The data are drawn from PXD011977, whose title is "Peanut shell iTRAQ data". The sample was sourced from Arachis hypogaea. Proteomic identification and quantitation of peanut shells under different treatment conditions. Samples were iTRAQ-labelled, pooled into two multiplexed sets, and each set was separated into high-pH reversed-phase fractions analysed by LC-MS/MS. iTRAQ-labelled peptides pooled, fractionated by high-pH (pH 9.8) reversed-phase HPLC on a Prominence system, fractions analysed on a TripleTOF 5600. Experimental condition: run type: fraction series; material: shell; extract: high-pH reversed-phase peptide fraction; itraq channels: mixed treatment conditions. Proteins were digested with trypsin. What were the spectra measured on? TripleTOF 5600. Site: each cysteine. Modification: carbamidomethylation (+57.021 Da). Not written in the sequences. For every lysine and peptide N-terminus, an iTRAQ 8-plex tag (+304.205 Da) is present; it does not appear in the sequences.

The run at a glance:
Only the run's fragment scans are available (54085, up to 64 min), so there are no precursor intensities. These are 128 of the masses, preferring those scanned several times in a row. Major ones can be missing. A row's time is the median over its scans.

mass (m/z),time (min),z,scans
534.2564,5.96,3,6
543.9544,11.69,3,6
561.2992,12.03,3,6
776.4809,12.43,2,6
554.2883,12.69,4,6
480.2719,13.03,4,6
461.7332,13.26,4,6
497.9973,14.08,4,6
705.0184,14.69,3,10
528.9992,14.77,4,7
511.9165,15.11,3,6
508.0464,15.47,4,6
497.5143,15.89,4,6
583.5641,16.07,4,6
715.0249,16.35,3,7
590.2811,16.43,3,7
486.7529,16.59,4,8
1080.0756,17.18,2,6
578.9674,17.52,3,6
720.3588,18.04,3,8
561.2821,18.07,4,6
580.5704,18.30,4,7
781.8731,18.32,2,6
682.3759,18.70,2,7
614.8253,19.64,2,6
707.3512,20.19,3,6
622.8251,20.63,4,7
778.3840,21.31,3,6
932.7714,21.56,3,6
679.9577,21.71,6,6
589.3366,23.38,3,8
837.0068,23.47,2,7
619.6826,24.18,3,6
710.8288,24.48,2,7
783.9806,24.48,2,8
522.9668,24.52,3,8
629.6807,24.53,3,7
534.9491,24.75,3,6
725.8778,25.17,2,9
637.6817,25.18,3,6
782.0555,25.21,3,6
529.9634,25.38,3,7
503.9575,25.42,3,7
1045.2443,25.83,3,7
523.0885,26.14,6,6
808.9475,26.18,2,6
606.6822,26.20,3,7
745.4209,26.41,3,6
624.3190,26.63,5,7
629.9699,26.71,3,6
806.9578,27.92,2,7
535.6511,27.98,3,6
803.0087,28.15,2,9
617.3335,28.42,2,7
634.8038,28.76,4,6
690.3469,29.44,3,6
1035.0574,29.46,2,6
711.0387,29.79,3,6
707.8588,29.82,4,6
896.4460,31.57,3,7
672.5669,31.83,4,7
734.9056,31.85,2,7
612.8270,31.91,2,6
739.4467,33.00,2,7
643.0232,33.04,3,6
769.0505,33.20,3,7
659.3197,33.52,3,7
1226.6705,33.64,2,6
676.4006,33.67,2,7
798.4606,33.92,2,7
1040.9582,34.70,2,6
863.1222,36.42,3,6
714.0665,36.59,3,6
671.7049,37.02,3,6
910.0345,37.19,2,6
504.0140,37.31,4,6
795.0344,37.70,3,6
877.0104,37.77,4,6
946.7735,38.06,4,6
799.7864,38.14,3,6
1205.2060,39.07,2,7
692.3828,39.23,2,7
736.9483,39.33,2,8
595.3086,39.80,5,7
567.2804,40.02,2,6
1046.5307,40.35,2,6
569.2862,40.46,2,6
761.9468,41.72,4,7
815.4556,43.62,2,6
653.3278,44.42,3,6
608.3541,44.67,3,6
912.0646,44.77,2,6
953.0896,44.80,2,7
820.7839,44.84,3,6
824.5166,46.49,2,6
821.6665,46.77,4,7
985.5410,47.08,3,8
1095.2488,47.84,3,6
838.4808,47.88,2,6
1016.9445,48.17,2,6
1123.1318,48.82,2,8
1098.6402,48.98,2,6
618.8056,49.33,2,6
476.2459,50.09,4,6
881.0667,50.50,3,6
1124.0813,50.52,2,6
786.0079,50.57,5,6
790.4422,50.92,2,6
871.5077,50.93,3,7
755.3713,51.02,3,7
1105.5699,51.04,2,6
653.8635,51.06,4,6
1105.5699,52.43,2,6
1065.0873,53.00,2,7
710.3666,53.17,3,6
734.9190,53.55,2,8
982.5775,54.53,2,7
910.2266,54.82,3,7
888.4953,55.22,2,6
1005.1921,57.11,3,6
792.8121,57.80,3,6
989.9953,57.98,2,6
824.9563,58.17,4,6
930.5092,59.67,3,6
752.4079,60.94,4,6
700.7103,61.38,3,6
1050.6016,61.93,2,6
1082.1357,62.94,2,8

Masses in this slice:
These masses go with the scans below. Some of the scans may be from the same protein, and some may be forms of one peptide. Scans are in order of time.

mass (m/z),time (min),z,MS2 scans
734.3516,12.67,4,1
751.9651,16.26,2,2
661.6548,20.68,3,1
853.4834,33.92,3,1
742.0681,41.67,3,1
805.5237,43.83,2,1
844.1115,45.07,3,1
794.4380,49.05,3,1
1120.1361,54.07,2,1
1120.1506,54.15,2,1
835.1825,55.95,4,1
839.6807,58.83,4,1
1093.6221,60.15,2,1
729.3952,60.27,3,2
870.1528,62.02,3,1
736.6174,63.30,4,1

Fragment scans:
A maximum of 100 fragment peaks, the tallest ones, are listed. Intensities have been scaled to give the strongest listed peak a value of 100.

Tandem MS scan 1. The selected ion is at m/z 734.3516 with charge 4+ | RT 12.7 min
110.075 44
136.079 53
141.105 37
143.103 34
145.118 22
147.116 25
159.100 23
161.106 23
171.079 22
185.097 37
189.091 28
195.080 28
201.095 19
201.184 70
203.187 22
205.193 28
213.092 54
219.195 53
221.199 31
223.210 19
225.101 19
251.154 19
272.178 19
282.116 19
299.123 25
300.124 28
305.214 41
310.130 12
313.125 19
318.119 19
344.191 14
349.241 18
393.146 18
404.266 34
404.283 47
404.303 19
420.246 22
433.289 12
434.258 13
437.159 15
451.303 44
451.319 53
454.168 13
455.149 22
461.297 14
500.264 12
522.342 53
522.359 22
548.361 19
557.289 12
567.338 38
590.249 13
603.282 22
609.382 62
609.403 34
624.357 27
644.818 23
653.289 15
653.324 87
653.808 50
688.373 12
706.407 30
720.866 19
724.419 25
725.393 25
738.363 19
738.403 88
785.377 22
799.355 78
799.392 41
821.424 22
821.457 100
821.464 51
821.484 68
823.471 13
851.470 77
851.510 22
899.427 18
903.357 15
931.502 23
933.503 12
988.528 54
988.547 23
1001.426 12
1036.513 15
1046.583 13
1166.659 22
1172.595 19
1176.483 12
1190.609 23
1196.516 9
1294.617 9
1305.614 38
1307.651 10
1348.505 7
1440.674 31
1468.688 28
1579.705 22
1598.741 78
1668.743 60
What it could be:
* VYGNLHSDDYEAETSQPDSAK (99%)
Fragment matches:
mz,ion
451.319,y(1)
522.359,y(2)
609.382,y(3)
724.419,y(4)
821.464,y(5)
404.283,b(1)
567.338,b(2)
624.357,b(3)
738.403,b(4)
851.510,b(5)
988.547,b(6)
1190.609,b(8)
1305.614,b(9)
653.324,b(9) 2+
1468.688,b(10)
899.427,b(13) 2+
706.407,y(4)-H2O
931.502,y(6)-H2O
1172.595,b(8)-H2O
644.818,b(9)-NH3 2+
1579.705,b(11)-H2O
455.149,HSDD internal
305.214,cleaved tag

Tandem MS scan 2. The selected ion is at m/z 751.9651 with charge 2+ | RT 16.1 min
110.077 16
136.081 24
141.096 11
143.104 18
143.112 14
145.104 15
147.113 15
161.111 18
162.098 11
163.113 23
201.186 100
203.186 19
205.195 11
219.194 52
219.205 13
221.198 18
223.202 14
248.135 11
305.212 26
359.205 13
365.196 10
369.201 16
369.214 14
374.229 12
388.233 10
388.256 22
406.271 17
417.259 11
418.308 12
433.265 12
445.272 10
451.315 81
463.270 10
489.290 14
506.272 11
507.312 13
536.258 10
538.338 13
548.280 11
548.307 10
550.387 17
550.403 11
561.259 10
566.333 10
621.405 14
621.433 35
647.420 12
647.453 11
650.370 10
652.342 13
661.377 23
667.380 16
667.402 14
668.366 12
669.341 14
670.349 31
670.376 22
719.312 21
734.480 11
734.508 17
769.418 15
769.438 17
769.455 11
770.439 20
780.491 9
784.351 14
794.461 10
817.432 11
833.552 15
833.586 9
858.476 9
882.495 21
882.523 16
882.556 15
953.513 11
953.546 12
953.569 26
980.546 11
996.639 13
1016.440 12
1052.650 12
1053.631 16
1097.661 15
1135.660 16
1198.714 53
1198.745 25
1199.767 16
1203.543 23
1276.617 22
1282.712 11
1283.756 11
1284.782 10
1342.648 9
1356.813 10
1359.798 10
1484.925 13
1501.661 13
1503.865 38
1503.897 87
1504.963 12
What it could be:
* TTYVIAVK (99%)
Fragment matches:
mz,ion
451.315,y(1)
550.387,y(2)
621.433,y(3)
734.508,y(4)
833.586,y(5)
996.639,y(6)
507.312,b(2)
670.376,b(3)
769.438,b(4)
882.523,b(5)
953.569,b(6)
1052.650,b(7)
489.290,b(2)-H2O
305.212,cleaved tag

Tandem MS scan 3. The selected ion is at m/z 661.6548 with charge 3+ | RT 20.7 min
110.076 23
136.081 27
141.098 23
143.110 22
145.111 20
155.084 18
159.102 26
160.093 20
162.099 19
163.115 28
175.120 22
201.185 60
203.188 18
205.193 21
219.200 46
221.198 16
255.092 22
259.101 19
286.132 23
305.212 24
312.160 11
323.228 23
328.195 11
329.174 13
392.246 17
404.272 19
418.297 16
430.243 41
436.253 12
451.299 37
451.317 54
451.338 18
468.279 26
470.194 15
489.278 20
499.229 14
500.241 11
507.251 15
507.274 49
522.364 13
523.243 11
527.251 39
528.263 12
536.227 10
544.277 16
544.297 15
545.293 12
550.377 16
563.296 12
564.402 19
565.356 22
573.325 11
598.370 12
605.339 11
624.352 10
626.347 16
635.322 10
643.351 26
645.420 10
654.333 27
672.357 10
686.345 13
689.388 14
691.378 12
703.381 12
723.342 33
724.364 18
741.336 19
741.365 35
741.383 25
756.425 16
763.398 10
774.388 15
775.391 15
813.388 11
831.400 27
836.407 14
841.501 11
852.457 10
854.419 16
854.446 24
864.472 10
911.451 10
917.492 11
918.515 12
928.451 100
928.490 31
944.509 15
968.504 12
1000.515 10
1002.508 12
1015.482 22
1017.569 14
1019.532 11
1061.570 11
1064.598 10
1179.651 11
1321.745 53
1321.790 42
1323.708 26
What it could be:
* SDFSLNSPGMVNPASR (99%)
Fragment matches:
mz,ion
175.120,y(1)
430.243,y(4)
544.277,y(5)
643.351,y(6)
774.388,y(7)
831.400,y(8)
928.451,y(9)
1015.482,y(10)
392.246,b(1)
507.274,b(2)
654.333,b(3)
741.365,b(4)
854.446,b(5)
968.504,b(6)
527.251,y(5)-NH3
813.388,y(8)-H2O
911.451,y(9)-NH3
723.342,b(4)-H2O
626.347,a(3)
499.229,PGMVN internal
305.212,cleaved tag
775.391,y(7) M+1

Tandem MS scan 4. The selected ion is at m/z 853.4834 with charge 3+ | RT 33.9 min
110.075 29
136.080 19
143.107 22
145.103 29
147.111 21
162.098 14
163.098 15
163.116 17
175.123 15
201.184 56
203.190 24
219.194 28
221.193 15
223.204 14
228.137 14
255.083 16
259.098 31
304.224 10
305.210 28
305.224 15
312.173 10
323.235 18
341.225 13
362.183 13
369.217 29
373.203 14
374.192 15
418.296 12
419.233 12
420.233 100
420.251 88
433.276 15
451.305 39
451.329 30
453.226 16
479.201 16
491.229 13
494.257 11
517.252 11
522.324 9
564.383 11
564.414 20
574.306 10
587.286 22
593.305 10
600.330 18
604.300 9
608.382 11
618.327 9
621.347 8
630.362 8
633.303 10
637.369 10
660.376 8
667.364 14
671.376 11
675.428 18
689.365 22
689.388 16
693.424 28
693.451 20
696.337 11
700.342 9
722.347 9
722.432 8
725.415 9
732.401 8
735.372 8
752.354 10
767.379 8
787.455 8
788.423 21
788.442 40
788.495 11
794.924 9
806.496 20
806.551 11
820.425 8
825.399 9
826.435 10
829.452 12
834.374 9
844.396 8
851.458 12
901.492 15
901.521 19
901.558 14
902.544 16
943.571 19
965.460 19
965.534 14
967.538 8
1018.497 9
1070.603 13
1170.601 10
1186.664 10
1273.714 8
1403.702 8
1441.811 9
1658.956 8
What it could be:
* DPTAVIPFQVDQHLEIK (99%)
Fragment matches:
mz,ion
693.451,y(3)
943.571,y(5)
1186.664,y(7)
829.452,y(11) 2+
420.233,b(1)
618.327,b(3)
689.388,b(4)
788.442,b(5)
901.521,b(6)
1273.714,b(9)
675.428,y(3)-H2O
600.330,b(3)-H2O
671.376,b(4)-H2O
305.210,cleaved tag

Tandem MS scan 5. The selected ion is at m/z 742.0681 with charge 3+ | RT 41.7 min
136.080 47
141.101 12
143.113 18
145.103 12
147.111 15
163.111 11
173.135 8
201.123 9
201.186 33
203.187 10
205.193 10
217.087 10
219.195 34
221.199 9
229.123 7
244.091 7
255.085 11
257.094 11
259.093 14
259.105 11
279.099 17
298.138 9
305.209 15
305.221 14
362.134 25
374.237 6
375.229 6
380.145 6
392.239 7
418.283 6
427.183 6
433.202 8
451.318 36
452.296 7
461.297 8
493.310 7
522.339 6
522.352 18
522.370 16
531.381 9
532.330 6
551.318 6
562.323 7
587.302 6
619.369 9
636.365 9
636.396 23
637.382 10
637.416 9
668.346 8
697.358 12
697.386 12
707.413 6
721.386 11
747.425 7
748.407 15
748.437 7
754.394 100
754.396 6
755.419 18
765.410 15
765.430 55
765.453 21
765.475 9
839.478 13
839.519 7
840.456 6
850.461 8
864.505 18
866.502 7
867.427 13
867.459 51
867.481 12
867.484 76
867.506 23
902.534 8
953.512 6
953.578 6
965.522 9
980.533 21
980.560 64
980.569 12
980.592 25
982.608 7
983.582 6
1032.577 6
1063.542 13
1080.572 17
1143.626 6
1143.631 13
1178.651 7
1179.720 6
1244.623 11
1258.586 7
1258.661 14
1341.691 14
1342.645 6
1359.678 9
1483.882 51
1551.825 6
What it could be:
* STGFGLIYDTVENAK selected as M+1 (99%)
Fragment matches:
mz,ion
451.318,y(1)
522.352,y(2)
636.396,y(3)
765.430,y(4)
864.505,y(5)
1080.572,y(7)
392.239,b(1)
697.386,b(4)
754.396,b(5)
867.484,b(6)
980.569,b(7)
1143.631,b(8)
1258.661,b(9)
619.369,y(3)-NH3
747.425,y(4)-H2O
748.407,y(4)-NH3
1063.542,y(7)-NH3
755.419,y(11)-NH3 2+
1341.691,b(10)-H2O
362.134,YDT-H2O internal
380.145,YDT internal
305.209,cleaved tag

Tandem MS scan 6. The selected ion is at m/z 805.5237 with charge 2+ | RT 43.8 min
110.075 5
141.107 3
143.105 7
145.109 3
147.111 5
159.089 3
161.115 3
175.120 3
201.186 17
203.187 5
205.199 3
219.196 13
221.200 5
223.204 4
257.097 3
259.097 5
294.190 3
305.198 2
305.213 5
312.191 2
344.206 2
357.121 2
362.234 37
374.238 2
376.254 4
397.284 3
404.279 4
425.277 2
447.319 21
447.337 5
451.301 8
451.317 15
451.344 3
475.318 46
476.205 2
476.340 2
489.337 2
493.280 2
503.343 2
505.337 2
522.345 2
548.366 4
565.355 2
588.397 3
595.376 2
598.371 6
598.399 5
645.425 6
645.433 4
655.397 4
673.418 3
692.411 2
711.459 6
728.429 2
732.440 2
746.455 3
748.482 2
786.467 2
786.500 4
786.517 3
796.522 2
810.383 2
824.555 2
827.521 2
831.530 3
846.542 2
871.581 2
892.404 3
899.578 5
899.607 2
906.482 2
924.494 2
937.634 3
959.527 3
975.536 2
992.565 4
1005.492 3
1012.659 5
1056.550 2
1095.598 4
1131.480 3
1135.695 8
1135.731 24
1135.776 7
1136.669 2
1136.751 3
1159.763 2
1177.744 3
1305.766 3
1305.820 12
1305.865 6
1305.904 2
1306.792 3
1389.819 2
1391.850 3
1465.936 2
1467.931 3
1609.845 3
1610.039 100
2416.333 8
What it could be:
* GLPTLILFK (99%)
Fragment matches:
mz,ion
451.317,y(1)
711.459,y(3)
824.555,y(4)
937.634,y(5)
1135.731,y(7)
362.234,b(1)
475.318,b(2)
673.418,b(4)
786.500,b(5)
899.578,b(6)
1012.659,b(7)
655.397,b(4)-H2O
447.319,a(2)
645.425,a(4)
796.522,p-H2O 2+
1610.039,p
312.191,LPT internal
425.277,LPTL internal
305.213,cleaved tag

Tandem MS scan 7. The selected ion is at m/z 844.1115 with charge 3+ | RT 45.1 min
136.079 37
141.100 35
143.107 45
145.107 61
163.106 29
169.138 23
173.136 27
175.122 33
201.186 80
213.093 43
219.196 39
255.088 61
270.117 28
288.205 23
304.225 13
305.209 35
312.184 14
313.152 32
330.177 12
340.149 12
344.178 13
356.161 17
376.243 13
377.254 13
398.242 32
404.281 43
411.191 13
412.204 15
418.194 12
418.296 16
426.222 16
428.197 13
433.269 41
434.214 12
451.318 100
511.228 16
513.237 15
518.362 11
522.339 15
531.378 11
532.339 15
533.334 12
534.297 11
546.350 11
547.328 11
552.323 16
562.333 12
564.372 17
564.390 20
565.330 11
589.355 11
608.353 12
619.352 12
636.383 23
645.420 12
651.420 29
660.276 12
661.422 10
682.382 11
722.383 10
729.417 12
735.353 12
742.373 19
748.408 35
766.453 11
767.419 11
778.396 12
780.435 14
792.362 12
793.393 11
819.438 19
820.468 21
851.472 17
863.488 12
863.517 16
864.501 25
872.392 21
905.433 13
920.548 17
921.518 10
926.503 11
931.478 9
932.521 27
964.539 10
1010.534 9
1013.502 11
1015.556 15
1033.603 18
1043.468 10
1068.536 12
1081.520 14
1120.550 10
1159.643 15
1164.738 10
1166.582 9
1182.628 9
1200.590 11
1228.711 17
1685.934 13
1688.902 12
What it could be: no confident match

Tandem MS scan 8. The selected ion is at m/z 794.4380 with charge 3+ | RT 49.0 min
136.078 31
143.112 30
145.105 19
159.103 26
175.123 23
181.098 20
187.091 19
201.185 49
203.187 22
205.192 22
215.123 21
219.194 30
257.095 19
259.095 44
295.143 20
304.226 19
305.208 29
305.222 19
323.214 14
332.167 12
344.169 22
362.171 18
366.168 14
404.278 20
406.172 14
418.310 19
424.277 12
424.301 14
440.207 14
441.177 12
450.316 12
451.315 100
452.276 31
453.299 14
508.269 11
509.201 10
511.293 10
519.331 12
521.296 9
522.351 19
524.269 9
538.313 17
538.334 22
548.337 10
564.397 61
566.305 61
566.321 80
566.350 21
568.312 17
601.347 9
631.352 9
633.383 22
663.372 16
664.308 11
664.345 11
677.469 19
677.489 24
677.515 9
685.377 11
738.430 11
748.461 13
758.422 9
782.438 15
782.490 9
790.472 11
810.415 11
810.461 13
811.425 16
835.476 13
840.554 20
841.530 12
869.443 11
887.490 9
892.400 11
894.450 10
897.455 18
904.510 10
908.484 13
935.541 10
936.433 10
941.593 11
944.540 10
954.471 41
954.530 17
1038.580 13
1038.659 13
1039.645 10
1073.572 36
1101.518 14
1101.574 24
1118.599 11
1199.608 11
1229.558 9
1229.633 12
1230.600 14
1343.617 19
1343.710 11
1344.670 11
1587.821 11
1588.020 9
What it could be:
* FNPFSGFQNPTYILK (99%)
Fragment matches:
mz,ion
451.315,y(1)
564.397,y(2)
677.489,y(3)
840.554,y(4)
941.593,y(5)
1038.659,y(6)
908.484,y(13) 2+
452.276,b(1)
566.321,b(2)
663.372,b(3)
810.461,b(4)
1101.574,b(7)
1229.633,b(8)
538.334,a(2)
1073.572,a(7)
362.171,PTY internal
664.308,PFSGFQ internal
136.078,immonium Y

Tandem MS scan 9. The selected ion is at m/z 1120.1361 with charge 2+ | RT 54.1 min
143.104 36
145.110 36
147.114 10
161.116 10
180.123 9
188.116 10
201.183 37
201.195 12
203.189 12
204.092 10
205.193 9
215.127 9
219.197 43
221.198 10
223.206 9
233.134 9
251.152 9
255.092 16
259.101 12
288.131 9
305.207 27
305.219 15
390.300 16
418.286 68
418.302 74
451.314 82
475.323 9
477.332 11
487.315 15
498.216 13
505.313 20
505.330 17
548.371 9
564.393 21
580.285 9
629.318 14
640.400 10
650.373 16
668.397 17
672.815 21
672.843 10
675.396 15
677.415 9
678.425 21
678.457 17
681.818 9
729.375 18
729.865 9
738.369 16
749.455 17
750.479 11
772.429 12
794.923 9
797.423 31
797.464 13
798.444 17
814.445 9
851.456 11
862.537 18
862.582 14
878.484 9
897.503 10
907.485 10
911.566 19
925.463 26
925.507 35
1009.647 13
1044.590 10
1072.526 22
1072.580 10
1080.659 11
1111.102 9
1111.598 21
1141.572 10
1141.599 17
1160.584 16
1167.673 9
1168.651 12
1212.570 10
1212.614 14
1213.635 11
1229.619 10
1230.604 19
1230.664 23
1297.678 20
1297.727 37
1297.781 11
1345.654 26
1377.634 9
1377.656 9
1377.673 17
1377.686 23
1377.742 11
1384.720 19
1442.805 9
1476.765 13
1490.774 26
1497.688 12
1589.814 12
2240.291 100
What it could be:
* LSYEQFSAFLANIK (99%)
Fragment matches:
mz,ion
451.314,y(1)
564.393,y(2)
678.457,y(3)
862.582,y(5)
1009.647,y(6)
1080.659,y(7)
1442.805,y(10)
418.302,b(1)
505.330,b(2)
668.397,b(3)
797.423,b(4)
925.507,b(5)
1072.580,b(6)
1377.686,b(9)
1490.774,b(10)
1297.727,y(9)-NH3
487.315,b(2)-H2O
650.373,b(3)-H2O
907.485,b(5)-H2O
1141.572,b(7)-H2O
1212.614,b(8)-H2O
390.300,a(1)
477.332,a(2)
640.400,a(3)
897.503,a(5)
1111.598,p-NH3 2+

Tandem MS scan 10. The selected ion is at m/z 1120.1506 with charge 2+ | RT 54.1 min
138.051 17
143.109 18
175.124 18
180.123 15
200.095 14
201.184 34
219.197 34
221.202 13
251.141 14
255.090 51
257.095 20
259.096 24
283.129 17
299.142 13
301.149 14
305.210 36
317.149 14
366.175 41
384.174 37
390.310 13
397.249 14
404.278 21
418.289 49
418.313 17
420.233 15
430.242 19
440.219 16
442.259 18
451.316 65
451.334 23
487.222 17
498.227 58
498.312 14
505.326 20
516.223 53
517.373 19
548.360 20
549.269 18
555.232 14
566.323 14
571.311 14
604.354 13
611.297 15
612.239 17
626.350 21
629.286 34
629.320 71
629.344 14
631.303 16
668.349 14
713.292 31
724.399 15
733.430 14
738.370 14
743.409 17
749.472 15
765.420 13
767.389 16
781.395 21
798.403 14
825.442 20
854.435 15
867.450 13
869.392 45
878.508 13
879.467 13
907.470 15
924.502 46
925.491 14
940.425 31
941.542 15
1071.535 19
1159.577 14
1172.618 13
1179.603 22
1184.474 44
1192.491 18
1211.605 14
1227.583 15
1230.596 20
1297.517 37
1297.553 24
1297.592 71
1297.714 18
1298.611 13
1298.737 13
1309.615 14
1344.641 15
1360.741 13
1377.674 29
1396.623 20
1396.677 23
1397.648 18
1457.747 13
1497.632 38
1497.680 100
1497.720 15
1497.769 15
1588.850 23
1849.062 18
Same precursor as scan 9 and at about the same time. Shared peaks include that scan's b(2), b(5), b(9) and y(1).
What it could be:
* LSYEQFSAFLANIK (90%)
Fragment matches:
mz,ion
451.316,y(1)
749.472,y(4)
418.289,b(1)
505.326,b(2)
925.491,b(5)
1159.577,b(7)
1230.596,b(8)
1377.674,b(9)
1297.714,y(9)-NH3
907.470,b(5)-H2O
305.210,cleaved tag

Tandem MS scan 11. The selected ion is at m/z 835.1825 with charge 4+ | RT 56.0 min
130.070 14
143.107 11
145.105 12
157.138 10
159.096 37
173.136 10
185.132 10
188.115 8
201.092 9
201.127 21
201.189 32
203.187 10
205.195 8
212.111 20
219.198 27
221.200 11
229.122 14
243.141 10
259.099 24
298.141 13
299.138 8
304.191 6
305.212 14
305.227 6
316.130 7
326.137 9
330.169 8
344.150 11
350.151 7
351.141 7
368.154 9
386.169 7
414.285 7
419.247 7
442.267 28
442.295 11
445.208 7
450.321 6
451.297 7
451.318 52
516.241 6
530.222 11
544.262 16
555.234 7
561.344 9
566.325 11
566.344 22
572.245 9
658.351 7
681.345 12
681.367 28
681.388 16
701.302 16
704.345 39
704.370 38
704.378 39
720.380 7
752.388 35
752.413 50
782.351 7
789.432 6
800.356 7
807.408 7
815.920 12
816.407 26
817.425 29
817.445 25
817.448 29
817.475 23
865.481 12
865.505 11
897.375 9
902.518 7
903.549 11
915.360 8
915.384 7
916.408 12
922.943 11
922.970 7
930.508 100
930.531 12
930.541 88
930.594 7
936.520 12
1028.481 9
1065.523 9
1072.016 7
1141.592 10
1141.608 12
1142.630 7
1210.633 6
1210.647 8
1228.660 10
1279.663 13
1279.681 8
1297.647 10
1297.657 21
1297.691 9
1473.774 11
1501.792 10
What it could be:
* HFDLLPNSSWEVDIDSLEALADDK (99%)
Fragment matches:
mz,ion
451.318,y(1)
566.344,y(2)
681.367,y(3)
752.413,y(4)
865.505,y(5)
936.520,y(6)
442.267,b(1)
704.370,b(3)
817.448,b(4)
930.531,b(5)
1228.660,b(8)
658.351,b(9) 2+
1501.792,b(10)
815.920,b(11) 2+
922.970,b(13) 2+
1210.647,b(8)-H2O
1297.691,b(9)-H2O
807.408,b(11)-NH3 2+
1072.016,b(16)-NH3 2+
561.344,a(2)
1473.774,a(10)
299.138,PNS internal
330.169,SLE internal
386.169,PNSS internal
530.222,WEVD internal
572.245,PNSSW internal
305.212,cleaved tag

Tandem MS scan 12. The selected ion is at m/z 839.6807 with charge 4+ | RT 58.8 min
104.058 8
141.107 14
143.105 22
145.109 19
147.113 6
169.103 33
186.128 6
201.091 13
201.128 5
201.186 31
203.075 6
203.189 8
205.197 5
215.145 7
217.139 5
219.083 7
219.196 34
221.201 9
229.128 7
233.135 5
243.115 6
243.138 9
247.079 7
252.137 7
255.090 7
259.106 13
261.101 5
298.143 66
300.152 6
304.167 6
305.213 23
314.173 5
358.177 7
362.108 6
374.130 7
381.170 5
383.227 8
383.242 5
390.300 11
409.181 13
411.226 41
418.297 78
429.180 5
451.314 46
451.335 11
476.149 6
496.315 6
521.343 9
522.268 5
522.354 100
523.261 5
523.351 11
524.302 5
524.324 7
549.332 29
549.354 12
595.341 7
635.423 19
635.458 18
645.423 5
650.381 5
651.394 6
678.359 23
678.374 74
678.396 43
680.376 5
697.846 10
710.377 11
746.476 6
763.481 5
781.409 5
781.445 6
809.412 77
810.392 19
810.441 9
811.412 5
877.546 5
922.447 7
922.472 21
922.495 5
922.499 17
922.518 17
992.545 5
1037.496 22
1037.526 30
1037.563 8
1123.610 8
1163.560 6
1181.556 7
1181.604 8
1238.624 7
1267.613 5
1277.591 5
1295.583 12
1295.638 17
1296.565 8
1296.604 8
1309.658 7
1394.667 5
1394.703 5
What it could be:
* IMEMIDSGNVEPAELLADMDNQIAK (99%)
Fragment matches:
mz,ion
451.314,y(1)
522.354,y(2)
877.546,y(5)
1123.610,y(7)
1238.624,y(8)
1309.658,y(9)
418.297,b(1)
549.332,b(2)
678.374,b(3)
809.412,b(4)
922.499,b(5)
1037.526,b(6)
1181.604,b(8)
1295.638,b(9)
1394.703,b(10)
746.476,y(4)-NH3
1163.560,b(8)-H2O
390.300,a(1)
521.343,a(2)
650.381,a(3)
300.152,LAD internal
374.130,DSGN internal
524.302,PAELL internal
595.341,PAELLA internal
305.213,cleaved tag

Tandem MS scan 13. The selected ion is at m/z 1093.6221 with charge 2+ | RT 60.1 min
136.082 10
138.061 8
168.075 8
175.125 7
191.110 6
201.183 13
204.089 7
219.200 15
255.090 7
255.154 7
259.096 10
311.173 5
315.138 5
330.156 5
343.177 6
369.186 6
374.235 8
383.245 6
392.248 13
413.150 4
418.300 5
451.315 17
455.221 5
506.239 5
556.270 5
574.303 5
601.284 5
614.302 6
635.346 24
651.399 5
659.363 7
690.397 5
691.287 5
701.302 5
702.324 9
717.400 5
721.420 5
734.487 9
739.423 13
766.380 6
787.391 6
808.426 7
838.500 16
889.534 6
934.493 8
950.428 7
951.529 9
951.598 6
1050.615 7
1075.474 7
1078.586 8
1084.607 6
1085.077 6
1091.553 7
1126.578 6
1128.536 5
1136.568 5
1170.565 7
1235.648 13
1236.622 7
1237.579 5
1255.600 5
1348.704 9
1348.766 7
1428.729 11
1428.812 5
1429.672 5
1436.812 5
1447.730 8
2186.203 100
What it could be:
* SFSLVIVSDALDYLSPR (99%)
Fragment matches:
mz,ion
635.346,y(5)
934.493,y(8)
1136.568,y(10)
1235.648,y(11)
1348.704,y(12)
392.248,b(1)
739.423,b(4)
838.500,b(5)
951.598,b(6)
1436.812,b(11)
721.420,b(4)-H2O
1084.607,p-H2O 2+
1085.077,p-NH3 2+
2186.203,p

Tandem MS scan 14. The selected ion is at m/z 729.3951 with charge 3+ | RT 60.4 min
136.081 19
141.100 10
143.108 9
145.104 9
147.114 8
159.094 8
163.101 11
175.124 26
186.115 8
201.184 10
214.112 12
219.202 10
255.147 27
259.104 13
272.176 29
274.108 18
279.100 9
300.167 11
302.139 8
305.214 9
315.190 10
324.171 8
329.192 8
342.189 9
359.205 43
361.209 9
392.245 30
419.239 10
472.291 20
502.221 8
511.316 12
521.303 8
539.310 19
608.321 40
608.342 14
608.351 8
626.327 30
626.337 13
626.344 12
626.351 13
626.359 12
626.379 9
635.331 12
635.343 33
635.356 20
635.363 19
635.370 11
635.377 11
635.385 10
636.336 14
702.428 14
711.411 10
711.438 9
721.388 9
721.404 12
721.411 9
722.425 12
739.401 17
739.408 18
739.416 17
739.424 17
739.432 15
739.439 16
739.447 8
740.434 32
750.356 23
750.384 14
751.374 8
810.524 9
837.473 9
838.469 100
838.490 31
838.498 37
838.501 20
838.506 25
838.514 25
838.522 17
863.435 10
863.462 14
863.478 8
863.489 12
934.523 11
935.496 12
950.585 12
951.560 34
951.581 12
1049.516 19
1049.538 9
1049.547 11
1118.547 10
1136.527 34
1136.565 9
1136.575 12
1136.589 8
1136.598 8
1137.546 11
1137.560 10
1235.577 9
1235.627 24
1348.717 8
Same neutral mass as scan 13, at another charge and at about the same time. Recurring here: that scan's b(1), b(4), b(5), b(6), y(5), y(10), y(11) and y(12).
What it could be:
* SFSLVIVSDALDYLSPR (99%)
Fragment matches:
mz,ion
272.176,y(2)
359.205,y(3)
472.291,y(4)
635.356,y(5)
750.384,y(6)
863.462,y(7)
1049.516,y(9)
1136.565,y(10)
1235.627,y(11)
1348.717,y(12)
392.245,b(1)
539.310,b(2)
626.344,b(3)
739.432,b(4)
838.498,b(5)
951.581,b(6)
255.147,y(2)-NH3
1118.547,y(10)-H2O
521.303,b(2)-H2O
608.342,b(3)-H2O
721.411,b(4)-H2O
511.316,a(2)
711.438,a(4)
305.214,cleaved tag

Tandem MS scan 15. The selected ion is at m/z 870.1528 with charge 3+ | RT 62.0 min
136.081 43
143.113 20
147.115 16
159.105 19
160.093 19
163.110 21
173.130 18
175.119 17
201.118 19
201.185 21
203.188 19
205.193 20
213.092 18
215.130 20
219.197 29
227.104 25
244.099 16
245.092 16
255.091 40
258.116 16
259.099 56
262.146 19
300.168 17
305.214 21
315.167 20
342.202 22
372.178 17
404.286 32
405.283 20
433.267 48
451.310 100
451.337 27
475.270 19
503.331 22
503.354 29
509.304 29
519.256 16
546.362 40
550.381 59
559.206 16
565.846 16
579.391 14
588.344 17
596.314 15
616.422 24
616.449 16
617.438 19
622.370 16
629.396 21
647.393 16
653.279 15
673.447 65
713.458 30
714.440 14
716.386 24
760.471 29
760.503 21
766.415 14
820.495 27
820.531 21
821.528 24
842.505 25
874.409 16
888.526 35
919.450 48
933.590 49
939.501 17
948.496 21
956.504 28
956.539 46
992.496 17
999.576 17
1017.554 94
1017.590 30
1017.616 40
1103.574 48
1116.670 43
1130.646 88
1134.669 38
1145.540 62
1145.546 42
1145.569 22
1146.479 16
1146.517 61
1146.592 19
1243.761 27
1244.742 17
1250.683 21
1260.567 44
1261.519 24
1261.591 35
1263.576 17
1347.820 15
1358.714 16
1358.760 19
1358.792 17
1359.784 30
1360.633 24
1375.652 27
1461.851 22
What it could be:
* QLTLQELIDFFNEYVK (99%)
Fragment matches:
mz,ion
451.310,y(1)
550.381,y(2)
713.458,y(3)
842.505,y(4)
956.539,y(5)
1250.683,y(7)
433.267,b(1)
546.362,b(2)
647.393,b(3)
1017.590,b(6)
1243.761,b(8)
1358.792,b(9)
939.501,y(5)-NH3
629.396,b(3)-H2O
999.576,b(6)-H2O
405.283,a(1)
305.214,cleaved tag
Apparently also in the isolation window: VVLGFLNSLVDPESDELAAASR, 3+, precursor 869.47. Ions: y(1) 175.119, b(2) 503.354, y(6) 588.344, b(5) 820.531, y(9) 919.450, y(11) 1145.546, y(12) 1260.567

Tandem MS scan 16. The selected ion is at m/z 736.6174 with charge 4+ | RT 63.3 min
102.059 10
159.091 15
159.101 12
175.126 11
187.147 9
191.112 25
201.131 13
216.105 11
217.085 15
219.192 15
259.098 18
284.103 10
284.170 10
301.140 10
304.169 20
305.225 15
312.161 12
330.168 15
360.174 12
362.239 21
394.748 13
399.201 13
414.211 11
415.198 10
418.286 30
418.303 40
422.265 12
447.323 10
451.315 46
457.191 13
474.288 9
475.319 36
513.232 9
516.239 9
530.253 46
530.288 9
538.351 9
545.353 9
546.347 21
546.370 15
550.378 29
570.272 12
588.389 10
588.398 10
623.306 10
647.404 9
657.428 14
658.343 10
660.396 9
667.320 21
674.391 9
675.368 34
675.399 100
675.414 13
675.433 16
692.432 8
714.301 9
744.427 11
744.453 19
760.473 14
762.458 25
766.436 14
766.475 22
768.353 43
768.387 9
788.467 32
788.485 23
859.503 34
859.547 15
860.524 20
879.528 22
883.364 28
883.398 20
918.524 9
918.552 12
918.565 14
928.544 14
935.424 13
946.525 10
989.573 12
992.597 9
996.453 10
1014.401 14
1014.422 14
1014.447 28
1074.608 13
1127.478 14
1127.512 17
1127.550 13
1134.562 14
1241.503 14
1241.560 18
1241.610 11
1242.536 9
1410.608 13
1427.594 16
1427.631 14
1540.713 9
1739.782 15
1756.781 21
What it could be:
* LQELASQLTDLWNLMDTHPEER (99%)
Fragment matches:
mz,ion
530.253,y(4)
667.320,y(5)
768.353,y(6)
883.398,y(7)
1014.422,y(8)
1127.512,y(9)
1241.560,y(10)
1427.631,y(11)
1540.713,y(12)
1756.781,y(14)
418.303,b(1)
546.347,b(2)
675.399,b(3)
788.485,b(4)
859.503,b(5)
1074.608,b(7)
415.198,y(3)-H2O
513.232,y(4)-NH3
1410.608,y(11)-NH3
1739.782,y(14)-NH3
928.544,b(6)-H2O
647.404,a(3)
414.211,LWN internal
159.091,immonium W
Apparently also in the isolation window: GILSSVGAEADDDSITLLLSEVK, 4+, precursor 735.90. Ions: y(1) 451.315, b(2) 475.319, b(3) 588.398, b(4) 675.433, b(5) 762.458, b(7) 918.552

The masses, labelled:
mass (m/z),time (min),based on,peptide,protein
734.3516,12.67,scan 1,VYGNLHSDDYEAETSQPDSAK,"Insulin-degrading enzyme-like 1, peroxisomal (A0A444YHM6)"
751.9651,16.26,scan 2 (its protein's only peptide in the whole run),TTYVIAVK,"Sedoheptulose-1,7-bisphosphatase, chloroplastic (A0A445C7I8) (rests on one peptide)"
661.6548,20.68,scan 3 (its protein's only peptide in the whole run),SDFSLNSPGMVNPASR,C3H1-type domain-containing protein (A0A445E237) (rests on one peptide)
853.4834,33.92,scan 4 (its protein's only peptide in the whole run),DPTAVIPFQVDQHLEIK,Dolichyl-diphosphooligosaccharide--protein glycosyltransferase subunit 1 (A0A445BCW2) (rests on one peptide)
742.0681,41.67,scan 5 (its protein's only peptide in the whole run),STGFGLIYDTVENAK selected as M+1,40S ribosomal protein S24 (A0A445EDF5) (rests on one peptide)
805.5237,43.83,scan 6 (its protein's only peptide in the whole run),GLPTLILFK,Thioredoxin domain-containing protein (A0A444XUD8) (rests on one peptide)
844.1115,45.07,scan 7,unlabelled,-
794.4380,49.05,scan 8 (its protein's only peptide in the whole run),FNPFSGFQNPTYILK,CYTH domain-containing protein (A0A445AZ07) (rests on one peptide)
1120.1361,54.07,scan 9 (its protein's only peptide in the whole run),LSYEQFSAFLANIK,At4g15545-like C-terminal domain-containing protein (A0A445DYL8) (rests on one peptide)
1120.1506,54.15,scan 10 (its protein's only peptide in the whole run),LSYEQFSAFLANIK,At4g15545-like C-terminal domain-containing protein (A0A445DYL8) (rests on one peptide)
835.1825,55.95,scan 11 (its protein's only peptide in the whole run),HFDLLPNSSWEVDIDSLEALADDK,Aminotransferase class I/classII large domain-containing protein (A0A444Y671) (rests on one peptide)
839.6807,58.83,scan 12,IMEMIDSGNVEPAELLADMDNQIAK,65-kDa microtubule-associated protein (A0A444YF82)
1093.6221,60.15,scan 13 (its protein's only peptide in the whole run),SFSLVIVSDALDYLSPR,Pectin methylesterase (A0A444WXS9) (rests on one peptide)
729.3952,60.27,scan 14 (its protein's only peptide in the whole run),SFSLVIVSDALDYLSPR,Pectin methylesterase (A0A444WXS9) (rests on one peptide)
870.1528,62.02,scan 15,QLTLQELIDFFNEYVK,"Insulin-degrading enzyme-like 1, peroxisomal (A0A444YHM6)"
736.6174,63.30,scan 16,LQELASQLTDLWNLMDTHPEER,65-kDa microtubule-associated protein (A0A444YF82)

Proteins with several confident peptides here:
- Scans 1 and 15: 2 peptides of Insulin-degrading enzyme-like 1, peroxisomal (Ahy_B06g080261, A0A444YHM6). These scans cover residues 891-906 and 919-939 of its 965 residues.
- Scans 12 and 16: 2 peptides of 65-kDa microtubule-associated protein (Ahy_B07g088720, A0A444YF82). These scans cover residues 249-270 and 347-371 of its 582 residues.